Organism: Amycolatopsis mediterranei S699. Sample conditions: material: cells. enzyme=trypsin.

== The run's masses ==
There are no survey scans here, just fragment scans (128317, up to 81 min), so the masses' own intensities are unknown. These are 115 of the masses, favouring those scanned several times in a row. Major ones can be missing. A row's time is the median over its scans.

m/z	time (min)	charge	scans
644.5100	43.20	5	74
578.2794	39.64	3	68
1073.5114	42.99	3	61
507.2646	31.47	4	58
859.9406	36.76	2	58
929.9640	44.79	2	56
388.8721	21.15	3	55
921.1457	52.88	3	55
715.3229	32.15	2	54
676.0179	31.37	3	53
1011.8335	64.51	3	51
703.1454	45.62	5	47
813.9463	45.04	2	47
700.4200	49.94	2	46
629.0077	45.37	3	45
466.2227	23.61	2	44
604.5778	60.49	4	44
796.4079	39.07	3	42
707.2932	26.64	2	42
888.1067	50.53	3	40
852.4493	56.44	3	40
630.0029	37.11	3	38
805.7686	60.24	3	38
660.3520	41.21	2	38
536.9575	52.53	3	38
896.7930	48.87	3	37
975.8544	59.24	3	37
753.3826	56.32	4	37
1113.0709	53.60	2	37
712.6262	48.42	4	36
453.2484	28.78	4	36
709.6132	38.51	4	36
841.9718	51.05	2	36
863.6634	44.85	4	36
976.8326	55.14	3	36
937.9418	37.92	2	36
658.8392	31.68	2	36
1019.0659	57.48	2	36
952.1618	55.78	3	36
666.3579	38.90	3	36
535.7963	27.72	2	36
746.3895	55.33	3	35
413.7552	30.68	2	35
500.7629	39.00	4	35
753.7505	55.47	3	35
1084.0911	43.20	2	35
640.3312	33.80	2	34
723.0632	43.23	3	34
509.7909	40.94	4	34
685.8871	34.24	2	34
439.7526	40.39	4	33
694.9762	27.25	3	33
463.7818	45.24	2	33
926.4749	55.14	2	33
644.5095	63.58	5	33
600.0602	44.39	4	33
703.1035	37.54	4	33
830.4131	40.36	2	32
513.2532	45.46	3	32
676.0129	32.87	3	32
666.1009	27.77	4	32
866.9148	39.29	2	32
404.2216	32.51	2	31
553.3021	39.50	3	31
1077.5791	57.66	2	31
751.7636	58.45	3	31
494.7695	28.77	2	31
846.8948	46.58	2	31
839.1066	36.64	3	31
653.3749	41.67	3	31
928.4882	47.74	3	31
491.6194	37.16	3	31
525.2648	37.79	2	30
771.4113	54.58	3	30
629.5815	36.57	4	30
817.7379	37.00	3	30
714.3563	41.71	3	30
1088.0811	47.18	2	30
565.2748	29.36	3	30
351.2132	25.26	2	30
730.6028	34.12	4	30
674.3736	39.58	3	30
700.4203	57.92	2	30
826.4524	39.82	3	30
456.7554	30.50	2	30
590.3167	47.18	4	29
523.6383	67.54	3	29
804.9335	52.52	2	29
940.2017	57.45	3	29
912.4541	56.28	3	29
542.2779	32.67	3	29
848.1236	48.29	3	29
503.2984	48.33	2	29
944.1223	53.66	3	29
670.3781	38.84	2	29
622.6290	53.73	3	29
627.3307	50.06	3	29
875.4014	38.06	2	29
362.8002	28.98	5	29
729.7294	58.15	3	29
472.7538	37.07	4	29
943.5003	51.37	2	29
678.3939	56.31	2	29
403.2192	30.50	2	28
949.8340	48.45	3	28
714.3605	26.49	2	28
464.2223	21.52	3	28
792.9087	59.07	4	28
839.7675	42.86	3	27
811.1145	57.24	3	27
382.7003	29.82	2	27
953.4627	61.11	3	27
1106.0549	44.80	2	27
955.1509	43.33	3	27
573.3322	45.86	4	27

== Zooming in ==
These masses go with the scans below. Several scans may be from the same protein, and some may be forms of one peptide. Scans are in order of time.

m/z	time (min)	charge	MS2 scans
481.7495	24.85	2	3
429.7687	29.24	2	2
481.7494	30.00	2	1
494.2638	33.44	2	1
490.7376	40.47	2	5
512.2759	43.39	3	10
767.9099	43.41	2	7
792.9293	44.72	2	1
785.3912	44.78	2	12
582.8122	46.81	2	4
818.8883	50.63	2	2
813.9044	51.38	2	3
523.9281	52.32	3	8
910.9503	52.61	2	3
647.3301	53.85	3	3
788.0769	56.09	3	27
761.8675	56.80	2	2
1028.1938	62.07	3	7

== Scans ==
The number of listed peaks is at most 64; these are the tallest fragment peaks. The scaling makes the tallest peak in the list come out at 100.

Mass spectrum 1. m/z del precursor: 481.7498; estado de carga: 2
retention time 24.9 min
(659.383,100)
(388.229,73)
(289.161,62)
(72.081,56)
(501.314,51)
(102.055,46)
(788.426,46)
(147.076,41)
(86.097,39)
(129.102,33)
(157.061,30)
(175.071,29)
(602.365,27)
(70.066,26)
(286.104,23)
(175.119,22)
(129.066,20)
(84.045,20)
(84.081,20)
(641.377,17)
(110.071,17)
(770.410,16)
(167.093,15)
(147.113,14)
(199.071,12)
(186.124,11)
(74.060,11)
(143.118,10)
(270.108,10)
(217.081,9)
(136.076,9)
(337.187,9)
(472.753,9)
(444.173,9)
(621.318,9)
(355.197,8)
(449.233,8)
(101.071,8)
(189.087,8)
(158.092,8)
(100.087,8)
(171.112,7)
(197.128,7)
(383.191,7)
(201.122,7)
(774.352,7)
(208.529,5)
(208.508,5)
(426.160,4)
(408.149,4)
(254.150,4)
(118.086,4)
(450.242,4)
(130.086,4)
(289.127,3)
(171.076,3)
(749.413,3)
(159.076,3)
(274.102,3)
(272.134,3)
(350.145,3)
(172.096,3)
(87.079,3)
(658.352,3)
Ions assigned:
y1 +R 175.119
y3 +GG 289.161
y4 +V 388.229
y5 +I 501.314
y6 +T 602.365
y7 +G 659.383
y8 +E 788.426
b2 +SS 175.071
y1-NH3 158.092
y3-NH3 272.134
y7-H2O 641.377
y8-H2O 770.410
b2-H2O 157.061
b3-H2O 286.104
b5-H2O 444.173
a2 147.076
GT internal 159.076
SE-CO internal 189.087
SE-H2O internal 199.071
SE internal 217.081
SEG internal 274.102
immonium V 72.081
immonium T 74.060
immonium E-H2O 84.045
immonium L/I 86.097
immonium E 102.055
Sequences that fit:
#1 SSEGTIVGGR (confidence 99%)
Source protein: non-specific serine/threonine protein kinase (RAM_04040, A0A9R0U697)

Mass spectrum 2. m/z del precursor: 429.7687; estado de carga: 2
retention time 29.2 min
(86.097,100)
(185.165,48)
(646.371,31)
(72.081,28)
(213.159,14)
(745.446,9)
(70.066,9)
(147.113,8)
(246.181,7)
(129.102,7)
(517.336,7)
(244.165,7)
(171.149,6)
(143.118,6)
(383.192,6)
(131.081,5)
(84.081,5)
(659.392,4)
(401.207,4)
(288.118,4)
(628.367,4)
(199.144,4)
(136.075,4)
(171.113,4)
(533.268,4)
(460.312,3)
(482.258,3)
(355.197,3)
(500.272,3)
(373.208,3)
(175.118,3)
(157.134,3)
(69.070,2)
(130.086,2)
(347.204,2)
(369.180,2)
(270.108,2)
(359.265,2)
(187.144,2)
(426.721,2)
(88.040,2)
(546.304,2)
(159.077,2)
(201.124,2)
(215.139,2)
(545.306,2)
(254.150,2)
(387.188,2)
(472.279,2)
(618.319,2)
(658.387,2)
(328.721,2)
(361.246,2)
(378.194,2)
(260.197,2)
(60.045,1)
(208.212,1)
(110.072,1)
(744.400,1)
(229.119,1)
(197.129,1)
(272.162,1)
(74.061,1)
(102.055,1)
Ions assigned:
y1 +K 147.113
y2 +V 246.181
y3 +I 359.265
y4 +T 460.312
y5 +G 517.336
y6 +E 646.371
y7 +V 745.446
b2 +IV 213.159
b5 +EGT 500.272
y1-H2O 129.102
y1-NH3 130.086
y6-H2O 628.367
b5-H2O 482.258
a2 185.165
a5 472.279
GT-CO internal 131.081
GT internal 159.077
TI-CO internal 187.144
TI-H2O internal 197.129
VE-CO internal 201.124
TI internal 215.139
VE internal 229.119
GTI-H2O internal 254.150
EGT-H2O internal 270.108
GTI internal 272.162
EGT internal 288.118
VEGT internal 387.188
immonium V 72.081
immonium T 74.061
immonium K-NH3 84.081
immonium L/I 86.097
immonium E 102.055
Sequences that fit:
#1 IVEGTIVK (confidence 99%)
Source protein: Small ribosomal subunit protein bS1 (rpsA, A0A9R0UBF5)

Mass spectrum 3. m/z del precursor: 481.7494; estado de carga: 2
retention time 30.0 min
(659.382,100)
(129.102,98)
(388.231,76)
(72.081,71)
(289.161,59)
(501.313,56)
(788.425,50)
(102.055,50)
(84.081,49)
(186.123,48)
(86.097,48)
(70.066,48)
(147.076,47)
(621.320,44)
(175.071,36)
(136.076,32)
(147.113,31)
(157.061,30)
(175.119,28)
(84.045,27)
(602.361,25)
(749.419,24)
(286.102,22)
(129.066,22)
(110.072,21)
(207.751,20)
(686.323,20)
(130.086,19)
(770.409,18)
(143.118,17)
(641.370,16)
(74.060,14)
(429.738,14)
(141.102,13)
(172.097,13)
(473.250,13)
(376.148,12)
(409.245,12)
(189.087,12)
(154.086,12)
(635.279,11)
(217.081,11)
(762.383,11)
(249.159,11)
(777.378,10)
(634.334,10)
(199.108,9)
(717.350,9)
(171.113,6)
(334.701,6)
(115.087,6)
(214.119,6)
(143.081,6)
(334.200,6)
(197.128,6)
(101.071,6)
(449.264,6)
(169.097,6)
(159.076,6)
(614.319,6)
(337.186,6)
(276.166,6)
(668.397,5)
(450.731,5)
The same precursor as scan 1, but 5 min later. Shared peaks include scan 1's b2, y1, y3, y4, y5, y6, y7 and y8.
Ions assigned:
y1 +R 175.119
y3 +GG 289.161
y4 +V 388.231
y5 +I 501.313
y6 +T 602.361
y7 +G 659.382
y8 +E 788.425
b2 +SS 175.071
y7-H2O 641.370
y8-H2O 770.409
b2-H2O 157.061
b3-H2O 286.102
a2 147.076
GT internal 159.076
SE-CO internal 189.087
SE internal 217.081
immonium V 72.081
immonium T 74.060
immonium E-H2O 84.045
immonium L/I 86.097
immonium E 102.055
Sequences that fit:
#1 SSEGTIVGGR (confidence 99%)
Source protein: non-specific serine/threonine protein kinase (RAM_04040, A0A9R0U697)
Probably co-isolated: NVKPDYVK (2+), giving y1 147.113, b2 214.119, y3 409.245, y5 621.320, b6 717.350, y6 749.419

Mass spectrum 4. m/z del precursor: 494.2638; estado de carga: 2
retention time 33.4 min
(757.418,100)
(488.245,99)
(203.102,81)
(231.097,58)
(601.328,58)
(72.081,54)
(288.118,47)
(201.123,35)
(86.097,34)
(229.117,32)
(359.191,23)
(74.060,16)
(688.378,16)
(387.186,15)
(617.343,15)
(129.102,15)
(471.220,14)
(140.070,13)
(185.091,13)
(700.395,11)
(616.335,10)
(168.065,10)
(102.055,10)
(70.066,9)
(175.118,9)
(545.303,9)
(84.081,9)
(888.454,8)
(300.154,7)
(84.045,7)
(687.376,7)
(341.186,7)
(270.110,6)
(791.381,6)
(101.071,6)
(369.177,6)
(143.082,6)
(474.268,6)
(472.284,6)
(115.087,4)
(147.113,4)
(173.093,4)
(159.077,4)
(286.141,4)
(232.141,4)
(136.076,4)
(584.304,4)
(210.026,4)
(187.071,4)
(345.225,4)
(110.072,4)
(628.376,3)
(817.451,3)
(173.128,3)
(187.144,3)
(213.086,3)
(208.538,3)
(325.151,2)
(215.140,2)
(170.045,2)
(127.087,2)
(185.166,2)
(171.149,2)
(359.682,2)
Ions assigned:
y4 488.245
y5 +I 601.328
y6 +V 700.395
y7 +G 757.418
b2 +TE 231.097
b3 +G 288.118
b4 +V 387.186
y4-NH3 471.220
y5-NH3 584.304
b2-H2O 213.086
b3-H2O 270.110
b4-H2O 369.177
a1 74.060
a2 203.102
a4 359.191
EG-CO internal 159.077
PS internal 185.091
EG internal 187.071
EGV internal 286.141
immonium P 70.066
immonium V 72.081
immonium E-H2O 84.045
immonium L/I 86.097
immonium E 102.055
Sequences that fit:
#1 TEGVIPSRE (confidence 90%)
Source protein: Small ribosomal subunit protein bS1 (rpsA, A0A9R0UBF5)

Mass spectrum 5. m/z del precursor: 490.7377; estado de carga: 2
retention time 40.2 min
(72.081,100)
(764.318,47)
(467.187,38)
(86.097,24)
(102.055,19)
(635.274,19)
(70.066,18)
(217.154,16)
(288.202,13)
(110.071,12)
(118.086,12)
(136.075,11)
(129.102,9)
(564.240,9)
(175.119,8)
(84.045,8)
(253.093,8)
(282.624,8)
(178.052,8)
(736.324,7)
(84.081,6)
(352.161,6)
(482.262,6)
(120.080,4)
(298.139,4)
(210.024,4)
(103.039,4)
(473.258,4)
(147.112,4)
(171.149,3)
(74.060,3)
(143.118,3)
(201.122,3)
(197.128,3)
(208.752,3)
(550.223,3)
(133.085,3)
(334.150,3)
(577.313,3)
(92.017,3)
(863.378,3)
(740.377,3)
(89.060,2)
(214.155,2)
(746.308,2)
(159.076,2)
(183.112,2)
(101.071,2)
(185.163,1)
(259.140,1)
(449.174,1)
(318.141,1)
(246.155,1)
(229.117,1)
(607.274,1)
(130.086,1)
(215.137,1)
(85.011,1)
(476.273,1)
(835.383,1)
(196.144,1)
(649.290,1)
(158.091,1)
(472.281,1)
Ions assigned:
y1 +V 118.086
y2 +V 217.154
b2 +HD 253.093
b3 +V 352.161
b4 +D 467.187
b5 +P 564.240
b5^2 282.624
b6 +A 635.274
b6^2 318.141
b7 +E 764.318
b8 +V 863.378
b3-H2O 334.150
b4-H2O 449.174
b7-H2O 746.308
a7 736.324
EV-CO internal 201.122
EV internal 229.117
PAE internal 298.139
immonium P 70.066
immonium V 72.081
immonium E-H2O 84.045
immonium E 102.055
immonium H 110.071
Sequences that fit:
#1 HDVDPAEVV (confidence 99%)
Source protein: Small ribosomal subunit protein bS1 (rpsA, A0A9R0UBF5)

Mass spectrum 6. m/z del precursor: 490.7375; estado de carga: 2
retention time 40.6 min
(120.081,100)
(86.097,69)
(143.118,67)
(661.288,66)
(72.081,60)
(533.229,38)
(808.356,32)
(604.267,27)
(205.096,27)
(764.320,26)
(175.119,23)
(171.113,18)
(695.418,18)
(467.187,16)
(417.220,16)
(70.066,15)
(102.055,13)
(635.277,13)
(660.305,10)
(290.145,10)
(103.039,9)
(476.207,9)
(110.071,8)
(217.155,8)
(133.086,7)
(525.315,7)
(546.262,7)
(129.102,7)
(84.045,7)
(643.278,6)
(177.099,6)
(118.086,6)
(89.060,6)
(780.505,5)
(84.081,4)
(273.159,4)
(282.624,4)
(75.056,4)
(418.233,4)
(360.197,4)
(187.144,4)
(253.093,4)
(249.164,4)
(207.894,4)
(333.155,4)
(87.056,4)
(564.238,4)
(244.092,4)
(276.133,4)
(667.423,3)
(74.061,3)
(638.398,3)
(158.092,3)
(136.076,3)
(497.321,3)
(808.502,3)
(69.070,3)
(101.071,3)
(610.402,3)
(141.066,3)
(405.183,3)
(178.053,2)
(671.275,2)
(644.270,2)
Same precursor as scan 5 and at about the same time. Recurring here: scan 5's b2, b4, b5, b5^2, b6, b7, y1 and y2.
Ions assigned:
y1 +V 118.086
y2 +V 217.155
b2 +HD 253.093
b4 +VD 467.187
b5 +P 564.238
b5^2 282.624
b6 +A 635.277
b7 +E 764.320
immonium P 70.066
immonium V 72.081
immonium E-H2O 84.045
immonium E 102.055
immonium H 110.071
Sequences that fit:
#1 HDVDPAEVV (confidence 80%)
#2 something else (confidence 20%)
Source protein: Small ribosomal subunit protein bS1 (rpsA, A0A9R0UBF5), if the peptide is right

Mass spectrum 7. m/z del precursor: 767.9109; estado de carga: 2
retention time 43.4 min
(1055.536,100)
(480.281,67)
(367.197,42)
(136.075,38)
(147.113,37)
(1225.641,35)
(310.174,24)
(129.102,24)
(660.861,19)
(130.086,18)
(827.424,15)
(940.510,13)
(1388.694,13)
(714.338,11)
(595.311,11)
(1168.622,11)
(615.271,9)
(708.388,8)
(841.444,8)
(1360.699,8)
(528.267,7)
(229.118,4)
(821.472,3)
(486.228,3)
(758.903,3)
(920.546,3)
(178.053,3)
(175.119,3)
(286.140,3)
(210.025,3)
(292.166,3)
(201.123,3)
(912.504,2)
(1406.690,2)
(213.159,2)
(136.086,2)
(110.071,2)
Ions assigned:
y1 +K 147.113
y2 +Y 310.174
y3 +G 367.197
y4 +I 480.281
y5 +D 595.311
y6 +L 708.388
y7 +L 821.472
y8 +V 920.546
y11^2 +RDE 660.861
b4 486.228
b5 +E 615.271
b6 +V 714.338
b7 +L 827.424
b8 +L 940.510
b9 +D 1055.536
b9^2 528.267
b10 +I 1168.622
b11 +G 1225.641
b12 +Y 1388.694
y1-H2O 129.102
y1-NH3 130.086
y2-H2O 292.166
a12 1360.699
precursor-H2O^2 758.903
EV-CO internal 201.123
VL internal 213.159
EV internal 229.118
DIG internal 286.140
immonium Y 136.075
Sequences that fit:
#1 VDRDEVLLDIGYK (confidence 99%)
Source protein: Small ribosomal subunit protein bS1 (rpsA, A0A9R0UBF5)

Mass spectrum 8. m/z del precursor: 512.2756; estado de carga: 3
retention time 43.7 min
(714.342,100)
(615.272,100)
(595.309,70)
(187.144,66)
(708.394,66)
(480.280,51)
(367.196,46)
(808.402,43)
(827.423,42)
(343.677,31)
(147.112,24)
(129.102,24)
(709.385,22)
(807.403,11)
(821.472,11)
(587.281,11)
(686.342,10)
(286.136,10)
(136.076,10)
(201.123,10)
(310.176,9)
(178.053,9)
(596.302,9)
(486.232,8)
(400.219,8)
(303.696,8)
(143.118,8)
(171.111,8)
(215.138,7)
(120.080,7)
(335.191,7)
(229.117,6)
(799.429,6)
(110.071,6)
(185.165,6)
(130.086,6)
The same neutral mass as scan 7, at another charge and at about the same time. Shared peaks include scan 7's b7, y1, y2, y3, y4, y5, y6 and y7.
Ions assigned:
y1 +K 147.112
y2 +Y 310.176
y3 +G 367.196
y4 +I 480.280
y5 +D 595.309
y6 +L 708.394
y7 +L 821.472
b4 486.232
b5 +E 615.272
b6 +V 714.342
b7 +L 827.423
y1-H2O 129.102
y1-NH3 130.086
b12-NH3^2 686.342
a5 587.281
a7 799.429
IG-CO internal 143.118
IG internal 171.111
EV-CO internal 201.123
EV internal 229.117
immonium Y 136.076
Sequences that fit:
#1 VDRDEVLLDIGYK (confidence 99%)
Source protein: Small ribosomal subunit protein bS1 (rpsA, A0A9R0UBF5)

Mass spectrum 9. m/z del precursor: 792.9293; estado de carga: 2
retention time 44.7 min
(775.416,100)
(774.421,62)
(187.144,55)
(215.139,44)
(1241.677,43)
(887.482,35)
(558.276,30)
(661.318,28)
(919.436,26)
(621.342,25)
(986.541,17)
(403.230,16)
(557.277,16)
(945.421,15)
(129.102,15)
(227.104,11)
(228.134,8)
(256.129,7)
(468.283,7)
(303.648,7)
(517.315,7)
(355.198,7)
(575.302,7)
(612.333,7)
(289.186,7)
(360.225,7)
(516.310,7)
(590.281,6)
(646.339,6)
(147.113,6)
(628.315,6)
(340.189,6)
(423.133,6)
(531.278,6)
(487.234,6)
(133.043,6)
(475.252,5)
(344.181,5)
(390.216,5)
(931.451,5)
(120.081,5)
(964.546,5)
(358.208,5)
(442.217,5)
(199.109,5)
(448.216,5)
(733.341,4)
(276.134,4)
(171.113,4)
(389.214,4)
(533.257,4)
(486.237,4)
Ions assigned:
y1 +K 147.113
y4 +GGV 360.225
y5 +D 475.252
y6 +D 590.281
y7 +A 661.318
y9 +LL 887.482
y10 +V 986.541
y13 +PGT 1241.677
y13^2 621.342
b2 +TL 215.139
b3 +E 344.181
y1-H2O 129.102
y13-H2O^2 612.333
a2 187.144
PGT internal 256.129
LEP internal 340.189
PGTV internal 355.198
PGTVL internal 468.283
Sequences that fit:
#1 TLEPGTVLLADDGGVK (confidence 99%)
Source protein: non-specific serine/threonine protein kinase (RAM_04040, A0A9R0U697)

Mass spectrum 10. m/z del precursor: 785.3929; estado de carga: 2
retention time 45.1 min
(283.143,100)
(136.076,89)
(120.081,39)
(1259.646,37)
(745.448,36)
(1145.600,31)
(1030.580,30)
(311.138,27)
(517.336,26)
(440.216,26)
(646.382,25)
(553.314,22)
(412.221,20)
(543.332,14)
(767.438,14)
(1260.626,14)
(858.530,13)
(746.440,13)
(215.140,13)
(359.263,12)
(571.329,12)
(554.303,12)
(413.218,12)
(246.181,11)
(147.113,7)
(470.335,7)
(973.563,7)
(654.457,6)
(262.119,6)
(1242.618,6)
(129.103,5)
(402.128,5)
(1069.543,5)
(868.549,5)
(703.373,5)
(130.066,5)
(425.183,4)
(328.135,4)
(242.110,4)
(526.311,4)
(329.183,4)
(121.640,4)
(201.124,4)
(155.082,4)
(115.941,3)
Relative to scan 2, this peptide measures about 711.25 Da heavier. The peaks in common include that scan's y1, y2, y3, y5, y6 and y7.
Ions assigned:
y1 +K 147.113
y2 +V 246.181
y3 +I 359.263
y5 +GT 517.336
y6 +E 646.382
y7 +V 745.448
y8 +I 858.530
y9 +D 973.563
y10 +G 1030.580
y11 +D 1145.600
y12 +N 1259.646
b2 +YF 311.138
b3 +N 425.183
y1-H2O 129.103
y12-NH3 1242.618
a2 283.143
TI internal 215.140
FN internal 262.119
NDGD internal 402.128
immonium F 120.081
immonium Y 136.076
Sequences that fit:
#1 YFNDGDIVEGTIVK (confidence 99%)
Source protein: Small ribosomal subunit protein bS1 (rpsA, A0A9R0UBF5)

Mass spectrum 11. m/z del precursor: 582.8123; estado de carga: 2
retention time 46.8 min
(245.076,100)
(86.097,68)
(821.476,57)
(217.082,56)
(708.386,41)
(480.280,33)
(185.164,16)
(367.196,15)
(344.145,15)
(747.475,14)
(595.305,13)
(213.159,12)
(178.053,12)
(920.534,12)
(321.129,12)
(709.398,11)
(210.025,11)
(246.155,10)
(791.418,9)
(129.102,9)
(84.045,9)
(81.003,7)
Compared with scan 8, the neutral mass is about 370.19 Da lighter. The peaks in common include scan 8's y3, y4, y5, y6 and y7. Shifted by that mass: that scan's b5 to 245.076 (b2 here), b6 to 344.145 (b3 here).
Ions assigned:
y3 +GYK 367.196
y4 +I 480.280
y5 +D 595.305
y6 +L 708.386
y7 +L 821.476
y8 +V 920.534
b2 +DE 245.076
b3 +V 344.145
y1-H2O 129.102
a2 217.082
VL-CO internal 185.164
VL internal 213.159
immonium E-H2O 84.045
immonium L/I 86.097
Sequences that fit:
#1 DEVLLDIGYK (confidence 99%)
Source protein: Small ribosomal subunit protein bS1 (rpsA, A0A9R0UBF5)

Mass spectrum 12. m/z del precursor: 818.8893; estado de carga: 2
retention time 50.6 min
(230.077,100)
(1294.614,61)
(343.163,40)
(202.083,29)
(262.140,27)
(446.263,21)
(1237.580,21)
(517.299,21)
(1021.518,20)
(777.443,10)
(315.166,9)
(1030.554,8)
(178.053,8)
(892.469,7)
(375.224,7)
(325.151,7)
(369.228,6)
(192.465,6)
Ions assigned:
y2 +DK 262.140
y3 +I 375.224
y4 +A 446.263
y5 +A 517.299
y7 +FL 777.443
y8 +D 892.469
y9 +E 1021.518
y11 +SE 1237.580
y12 +G 1294.614
b2 +ND 230.077
b3 +I 343.163
b3-H2O 325.151
a2 202.083
a3 315.166
Sequences that fit:
#1 NDIGSEEDFLAAIDK (confidence 99%)
Source protein: Small ribosomal subunit protein bS1 (rpsA, A0A9R0UBF5)

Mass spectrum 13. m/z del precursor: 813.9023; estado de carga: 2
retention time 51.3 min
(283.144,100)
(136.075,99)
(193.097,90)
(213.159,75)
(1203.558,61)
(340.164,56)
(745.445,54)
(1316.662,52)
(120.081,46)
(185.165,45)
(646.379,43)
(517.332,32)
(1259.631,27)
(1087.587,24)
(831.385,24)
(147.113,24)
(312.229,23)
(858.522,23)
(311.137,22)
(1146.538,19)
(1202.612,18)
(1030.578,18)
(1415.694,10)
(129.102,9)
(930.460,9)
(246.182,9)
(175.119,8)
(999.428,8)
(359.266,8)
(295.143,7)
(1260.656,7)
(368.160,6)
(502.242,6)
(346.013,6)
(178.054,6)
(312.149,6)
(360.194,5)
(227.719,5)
Against scan 10, the neutral mass is about 57.02 Da heavier. The peaks in common include that scan's b2, y1, y2, y3, y5, y6, y7 and y8. Shifted by that mass: scan 10's y9 to 1030.578, y10 to 1087.587, y11 to 1202.612, y12 to 1316.662.
Ions assigned:
y1 +K 147.113
y2 +V 246.182
y3 +I 359.266
y5 +GT 517.332
y6 +E 646.379
y7 +V 745.445
y8 +I 858.522
y9 +D[Carbamidomethyl] 1030.578
y10 +G 1087.587
y11 +D 1202.612
y12 +N 1316.662
b2 +YF 311.137
y1-H2O 129.102
a2 283.144
IV-CO internal 185.165
IV internal 213.159
immonium F 120.081
immonium Y 136.075
Sequences that fit:
#1 YFNDGD[Carbamidomethyl]IVEGTIVK (confidence 65%)
#2 YFND[Carbamidomethyl]GDIVEGTIVK (confidence 10%)
#3 something else (confidence 25%)
Localization is not certain.
Source protein: Small ribosomal subunit protein bS1 (rpsA, A0A9R0UBF5), if the peptide is right

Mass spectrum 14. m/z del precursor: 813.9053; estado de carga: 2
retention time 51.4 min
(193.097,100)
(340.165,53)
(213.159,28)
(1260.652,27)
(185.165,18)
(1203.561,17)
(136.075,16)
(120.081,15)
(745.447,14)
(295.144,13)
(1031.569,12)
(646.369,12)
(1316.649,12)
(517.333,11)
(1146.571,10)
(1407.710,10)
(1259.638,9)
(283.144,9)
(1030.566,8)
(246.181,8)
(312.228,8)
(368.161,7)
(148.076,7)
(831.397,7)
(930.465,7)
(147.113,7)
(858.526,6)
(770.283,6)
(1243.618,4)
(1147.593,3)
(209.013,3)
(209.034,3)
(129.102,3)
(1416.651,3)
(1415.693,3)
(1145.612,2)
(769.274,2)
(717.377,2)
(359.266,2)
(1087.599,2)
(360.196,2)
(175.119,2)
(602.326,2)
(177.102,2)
Against scan 10, this peptide measures about 57.02 Da heavier. Shared peaks include that scan's y3, y5, y6, y7, y8, y10, y11 and y12. Moved by the same mass: scan 10's b2 to 368.161.
Ions assigned:
y1 +K 147.113
y2 +V 246.181
y3 +I 359.266
y5 +GT 517.333
y6 +E 646.369
y7 +V 745.447
y8 +I 858.526
y10 +GD 1030.566
y11 +D 1145.612
y12 +N 1259.638
b2 +[Carbamidomethyl]-YF 368.161
b6 769.274
y1-H2O 129.102
a1 193.097
a2 340.165
IV-CO internal 185.165
IV internal 213.159
immonium F 120.081
immonium Y 136.075
Sequences that fit:
#1 [Carbamidomethyl]-YFNDGDIVEGTIVK (confidence 75%)
#2 something else (confidence 25%)
Source protein: Small ribosomal subunit protein bS1 (rpsA, A0A9R0UBF5), if the peptide is right

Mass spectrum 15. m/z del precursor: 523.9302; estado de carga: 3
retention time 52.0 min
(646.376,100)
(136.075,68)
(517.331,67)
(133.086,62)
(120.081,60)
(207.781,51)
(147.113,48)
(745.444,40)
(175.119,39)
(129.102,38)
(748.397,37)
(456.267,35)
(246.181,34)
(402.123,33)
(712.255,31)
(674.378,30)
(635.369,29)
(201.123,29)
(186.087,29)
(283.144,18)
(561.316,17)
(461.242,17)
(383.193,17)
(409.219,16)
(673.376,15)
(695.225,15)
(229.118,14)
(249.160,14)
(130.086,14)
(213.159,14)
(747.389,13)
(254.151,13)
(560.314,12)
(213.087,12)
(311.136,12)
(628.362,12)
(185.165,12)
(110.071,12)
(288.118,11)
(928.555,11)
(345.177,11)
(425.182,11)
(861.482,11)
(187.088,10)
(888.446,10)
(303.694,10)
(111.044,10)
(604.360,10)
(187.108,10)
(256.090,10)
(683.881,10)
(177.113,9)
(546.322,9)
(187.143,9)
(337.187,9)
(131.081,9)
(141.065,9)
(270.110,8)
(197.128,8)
Same neutral mass as scan 10, at another charge, but 7 min later. The peaks in common include scan 10's b2, b3, y1, y2, y5, y6 and y7.
Ions assigned:
y1 +K 147.113
y2 +V 246.181
y5 +GTI 517.331
y6 +E 646.376
y7 +V 745.444
b2 +YF 311.136
b3 +N 425.182
b6 +DGD 712.255
y1-H2O 129.102
y1-NH3 130.086
y6-H2O 628.362
b6-NH3 695.225
a2 283.144
EGT-H2O internal 270.110
EGT internal 288.118
NDGD internal 402.123
immonium F 120.081
immonium Y 136.075
Sequences that fit:
#1 YFNDGDIVEGTIVK (confidence 99%)
Source protein: Small ribosomal subunit protein bS1 (rpsA, A0A9R0UBF5)

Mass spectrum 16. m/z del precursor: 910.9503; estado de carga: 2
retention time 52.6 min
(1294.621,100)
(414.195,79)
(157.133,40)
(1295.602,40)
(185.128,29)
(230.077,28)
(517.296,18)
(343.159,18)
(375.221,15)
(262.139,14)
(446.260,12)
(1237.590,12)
Relative to scan 12, this peptide measures about 184.12 Da heavier. The peaks in common include that scan's y2, y3, y4, y5, y11 and y12. Moved by the same mass: scan 12's b2 to 414.195 (b4 here).
Ions assigned:
y2 +DK 262.139
y3 +I 375.221
y4 +A 446.260
y5 +A 517.296
y11 1237.590
y12 +G 1294.621
b2 +AI 185.128
b4 +ND 414.195
a2 157.133
ND internal 230.077
IND internal 343.159
Sequences that fit:
#1 AINDIGSEEDFLAAIDK (confidence 99%)
Source protein: Small ribosomal subunit protein bS1 (rpsA, A0A9R0UBF5)

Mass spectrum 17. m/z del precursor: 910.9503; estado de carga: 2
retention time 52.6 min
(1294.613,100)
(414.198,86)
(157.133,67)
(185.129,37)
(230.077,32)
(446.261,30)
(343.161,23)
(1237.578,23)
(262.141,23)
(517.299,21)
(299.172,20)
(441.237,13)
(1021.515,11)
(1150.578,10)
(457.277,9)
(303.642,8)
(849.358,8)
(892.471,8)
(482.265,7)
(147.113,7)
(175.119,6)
The same precursor as scan 16 and at about the same time. The peaks in common include that scan's b2, b4, y2, y4, y5, y11 and y12.
Ions assigned:
y1 +K 147.113
y2 +D 262.141
y4 +AI 446.261
y5 +A 517.299
y8 +DFL 892.471
y9 +E 1021.515
y10 +E 1150.578
y11 +S 1237.578
y12 +G 1294.613
b2 +AI 185.129
b3 +N 299.172
b4 +D 414.198
a2 157.133
ND internal 230.077
IND internal 343.161
Sequences that fit:
#1 AINDIGSEEDFLAAIDK (confidence 99%)
Source protein: Small ribosomal subunit protein bS1 (rpsA, A0A9R0UBF5)

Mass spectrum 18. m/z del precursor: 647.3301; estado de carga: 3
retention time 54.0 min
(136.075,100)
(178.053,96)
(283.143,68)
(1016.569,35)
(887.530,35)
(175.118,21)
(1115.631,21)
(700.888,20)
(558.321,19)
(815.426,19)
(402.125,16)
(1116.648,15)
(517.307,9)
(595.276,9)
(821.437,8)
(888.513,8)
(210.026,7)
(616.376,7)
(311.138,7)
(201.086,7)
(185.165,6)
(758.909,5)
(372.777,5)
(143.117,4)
Compared with scan 10, this peptide measures about 370.20 Da heavier. Shared peaks include scan 10's b2. Shifted by that mass: that scan's y1 to 517.307 (y4 here), y2 to 616.376 (y5 here), y5 to 887.530 (y8 here), y6 to 1016.569 (y9 here), y7 to 1115.631 (y10 here).
Ions assigned:
y1 +R 175.118
y4 +KVD 517.307
y5 +V 616.376
y8 +GTI 887.530
y9 +E 1016.569
y10 +V 1115.631
y10^2 558.321
y13^2 +GDI 700.888
y15^2 +ND 815.426
b2 +YF 311.138
a2 283.143
NDGD internal 402.125
immonium Y 136.075
Sequences that fit:
#1 YFNDGDIVEGTIVKVDR (confidence 99%)
Source protein: Small ribosomal subunit protein bS1 (rpsA, A0A9R0UBF5)

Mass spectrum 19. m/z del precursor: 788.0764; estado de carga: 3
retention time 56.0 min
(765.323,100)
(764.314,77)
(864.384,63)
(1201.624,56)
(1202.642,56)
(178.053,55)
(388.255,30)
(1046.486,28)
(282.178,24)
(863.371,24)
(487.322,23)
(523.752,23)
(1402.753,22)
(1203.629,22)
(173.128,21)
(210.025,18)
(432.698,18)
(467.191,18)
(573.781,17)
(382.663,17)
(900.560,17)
Ions assigned:
y3 +LQK 388.255
y4 +V 487.322
b4 467.191
b7 +PAE 764.314
b7^2 382.663
Sequences that fit:
#1 HDVDPAEVVTVGDEVEALVLQK (confidence 60%)
#2 something else (confidence 40%)
Source protein: Small ribosomal subunit protein bS1 (rpsA, A0A9R0UBF5), if the peptide is right

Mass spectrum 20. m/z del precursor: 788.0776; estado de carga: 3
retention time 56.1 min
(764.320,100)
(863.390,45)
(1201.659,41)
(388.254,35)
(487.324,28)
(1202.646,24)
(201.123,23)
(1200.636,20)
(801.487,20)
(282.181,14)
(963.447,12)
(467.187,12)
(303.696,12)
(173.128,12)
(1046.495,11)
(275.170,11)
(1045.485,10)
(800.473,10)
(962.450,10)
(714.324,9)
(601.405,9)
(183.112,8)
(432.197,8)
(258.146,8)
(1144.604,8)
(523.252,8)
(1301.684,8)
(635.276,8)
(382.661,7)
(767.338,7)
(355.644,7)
Against scan 5, the neutral mass is about 1381.75 Da heavier. Shared peaks include that scan's b4, b6, b7 and b8.
Ions assigned:
y2 +QK 275.170
y3 +L 388.254
y4 +V 487.324
y7 +EAL 800.473
y11 1200.636
b4 467.187
b6 +PA 635.276
b7 +E 764.320
b7^2 382.661
b8 +V 863.390
b8^2 432.197
b9 +V 962.450
y2-NH3 258.146
b10-H2O 1045.485
b10-H2O^2 523.252
VT-CO internal 173.128
VT-H2O internal 183.112
VT internal 201.123
b10-H2O iso1 1046.495
Sequences that fit:
#1 HDVDPAEVVTVGDEVEALVLQK (confidence 90%)
Source protein: Small ribosomal subunit protein bS1 (rpsA, A0A9R0UBF5)

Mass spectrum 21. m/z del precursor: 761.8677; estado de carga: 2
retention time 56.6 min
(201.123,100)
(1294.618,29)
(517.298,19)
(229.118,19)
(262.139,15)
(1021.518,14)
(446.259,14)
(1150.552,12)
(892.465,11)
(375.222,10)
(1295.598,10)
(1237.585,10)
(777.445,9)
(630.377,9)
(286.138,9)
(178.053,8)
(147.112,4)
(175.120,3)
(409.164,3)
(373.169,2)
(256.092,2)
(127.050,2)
Compared with scan 12, the neutral mass is about 114.04 Da lighter. The peaks in common include scan 12's y3, y4, y5, y7, y8, y9, y11 and y12. Shifted by that mass: that scan's b3 to 229.118 (b2 here).
Ions assigned:
y1 +K 147.112
y2 +D 262.139
y3 +I 375.222
y4 +A 446.259
y5 +A 517.298
y6 +L 630.377
y7 +F 777.445
y8 +D 892.465
y9 +E 1021.518
y10 +E 1150.552
y11 +S 1237.585
y12 +G 1294.618
b2 +DI 229.118
b3 +G 286.138
b4 +S 373.169
a2 201.123
Sequences that fit:
#1 DIGSEEDFLAAIDK (confidence 99%)
Source protein: Small ribosomal subunit protein bS1 (rpsA, A0A9R0UBF5)

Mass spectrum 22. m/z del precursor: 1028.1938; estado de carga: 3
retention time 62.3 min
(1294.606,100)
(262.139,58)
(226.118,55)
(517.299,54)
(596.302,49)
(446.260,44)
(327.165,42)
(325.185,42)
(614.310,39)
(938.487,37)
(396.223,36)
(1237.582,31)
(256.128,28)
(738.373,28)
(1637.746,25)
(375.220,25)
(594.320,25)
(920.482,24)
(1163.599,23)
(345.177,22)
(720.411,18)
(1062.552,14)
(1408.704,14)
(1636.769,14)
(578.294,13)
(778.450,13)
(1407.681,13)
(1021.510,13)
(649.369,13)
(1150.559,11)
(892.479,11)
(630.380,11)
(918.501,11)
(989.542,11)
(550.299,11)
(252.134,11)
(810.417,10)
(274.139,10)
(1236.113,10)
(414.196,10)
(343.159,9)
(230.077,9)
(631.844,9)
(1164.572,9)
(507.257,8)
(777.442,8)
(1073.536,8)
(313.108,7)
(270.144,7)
Relative to scan 16, the neutral mass is about 1261.67 Da heavier. Recurring here: that scan's y2, y3, y4, y5, y11 and y12.
Ions assigned:
y2 +DK 262.139
y3 +I 375.220
y4 +A 446.260
y5 +A 517.299
y6 +L 630.380
y7 +F 777.442
y8 +D 892.479
y9 +E 1021.510
y10 +E 1150.559
y11 +S 1237.582
y12 +G 1294.606
y13 +I 1407.681
y15 +ND 1636.769
b3 +TAT 274.139
b4 +A 345.177
b7 +PTA 614.310
b11 938.487
b13 +PQ 1163.599
b3-H2O 256.128
b4-H2O 327.165
b7-H2O 596.302
b11-H2O 920.482
PQ internal 226.118
ND internal 230.077
TAP-H2O internal 252.134
TAP internal 270.144
PQV internal 325.185
IND internal 343.159
APQV internal 396.223
AIND internal 414.196
PVGAPQ internal 550.299
Sequences that fit:
#1 TATAPTAPVGAPQVAINDIGSEEDFLAAIDK (confidence 99%)
Source protein: Small ribosomal subunit protein bS1 (rpsA, A0A9R0UBF5)

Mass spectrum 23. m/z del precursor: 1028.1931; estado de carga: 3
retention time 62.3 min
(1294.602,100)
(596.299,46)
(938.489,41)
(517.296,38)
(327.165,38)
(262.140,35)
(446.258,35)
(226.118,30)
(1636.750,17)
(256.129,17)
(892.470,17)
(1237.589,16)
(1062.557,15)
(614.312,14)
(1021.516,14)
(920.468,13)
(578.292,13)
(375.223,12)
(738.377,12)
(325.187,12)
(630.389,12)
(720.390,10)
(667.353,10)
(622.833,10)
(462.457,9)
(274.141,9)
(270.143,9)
The same precursor as scan 22 and at about the same time. Shared peaks include that scan's y4, y5, y6, y8, y9, y11, y12 and y15.
Ions assigned:
y2 +DK 262.140
y3 +I 375.223
y4 +A 446.258
y5 +A 517.296
y6 +L 630.389
y8 +DF 892.470
y9 +E 1021.516
y11 +SE 1237.589
y12 +G 1294.602
y15 +NDI 1636.750
b3 +TAT 274.141
b7 614.312
b11 938.489
b3-H2O 256.129
b4-H2O 327.165
b7-H2O 596.299
b11-H2O 920.468
PQ internal 226.118
TAP internal 270.143
PQV internal 325.187
Sequences that fit:
#1 TATAPTAPVGAPQVAINDIGSEEDFLAAIDK (confidence 90%)
Source protein: Small ribosomal subunit protein bS1 (rpsA, A0A9R0UBF5)

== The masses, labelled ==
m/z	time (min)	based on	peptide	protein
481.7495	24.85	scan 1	SSEGTIVGGR	non-specific serine/threonine protein kinase (A0A9R0U697)
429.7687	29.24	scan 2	IVEGTIVK	rpsA
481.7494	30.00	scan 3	SSEGTIVGGR	non-specific serine/threonine protein kinase (A0A9R0U697)
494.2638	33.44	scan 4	TEGVIPSRE	rpsA
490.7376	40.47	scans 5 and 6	HDVDPAEVV	rpsA
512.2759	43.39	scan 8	VDRDEVLLDIGYK	rpsA
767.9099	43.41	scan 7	VDRDEVLLDIGYK	rpsA
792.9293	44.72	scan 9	TLEPGTVLLADDGGVK	non-specific serine/threonine protein kinase (A0A9R0U697)
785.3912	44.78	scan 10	YFNDGDIVEGTIVK	rpsA
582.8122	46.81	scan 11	DEVLLDIGYK	rpsA
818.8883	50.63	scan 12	NDIGSEEDFLAAIDK	rpsA
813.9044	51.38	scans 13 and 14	[Carbamidomethyl]-YFNDGDIVEGTIVK (uncertain)	rpsA, if the peptide is right
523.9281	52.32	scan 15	YFNDGDIVEGTIVK	rpsA
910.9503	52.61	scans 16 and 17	AINDIGSEEDFLAAIDK	rpsA
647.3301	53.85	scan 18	YFNDGDIVEGTIVKVDR	rpsA
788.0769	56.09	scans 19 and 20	HDVDPAEVVTVGDEVEALVLQK	rpsA
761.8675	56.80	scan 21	DIGSEEDFLAAIDK	rpsA
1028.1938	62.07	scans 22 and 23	TATAPTAPVGAPQVAINDIGSEEDFLAAIDK	rpsA

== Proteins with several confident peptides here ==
- Scans 1, 3 and 9: 2 peptides of non-specific serine/threonine protein kinase (RAM_04040, A0A9R0U697). These scans cover residues 2-11 and 138-153 of its 370 residues.
- Scans 2, 4, 5, 7, 8, 10, 11, 12, 15, 16, 17, 18, 20, 21, 22 and 23: 12 peptides of Small ribosomal subunit protein bS1 (rpsA, A0A9R0UBF5). These scans cover residues 5-35, 39-74 and 79-100 of its 499 residues. Scans 6, 13, 14 and 19 may belong here too.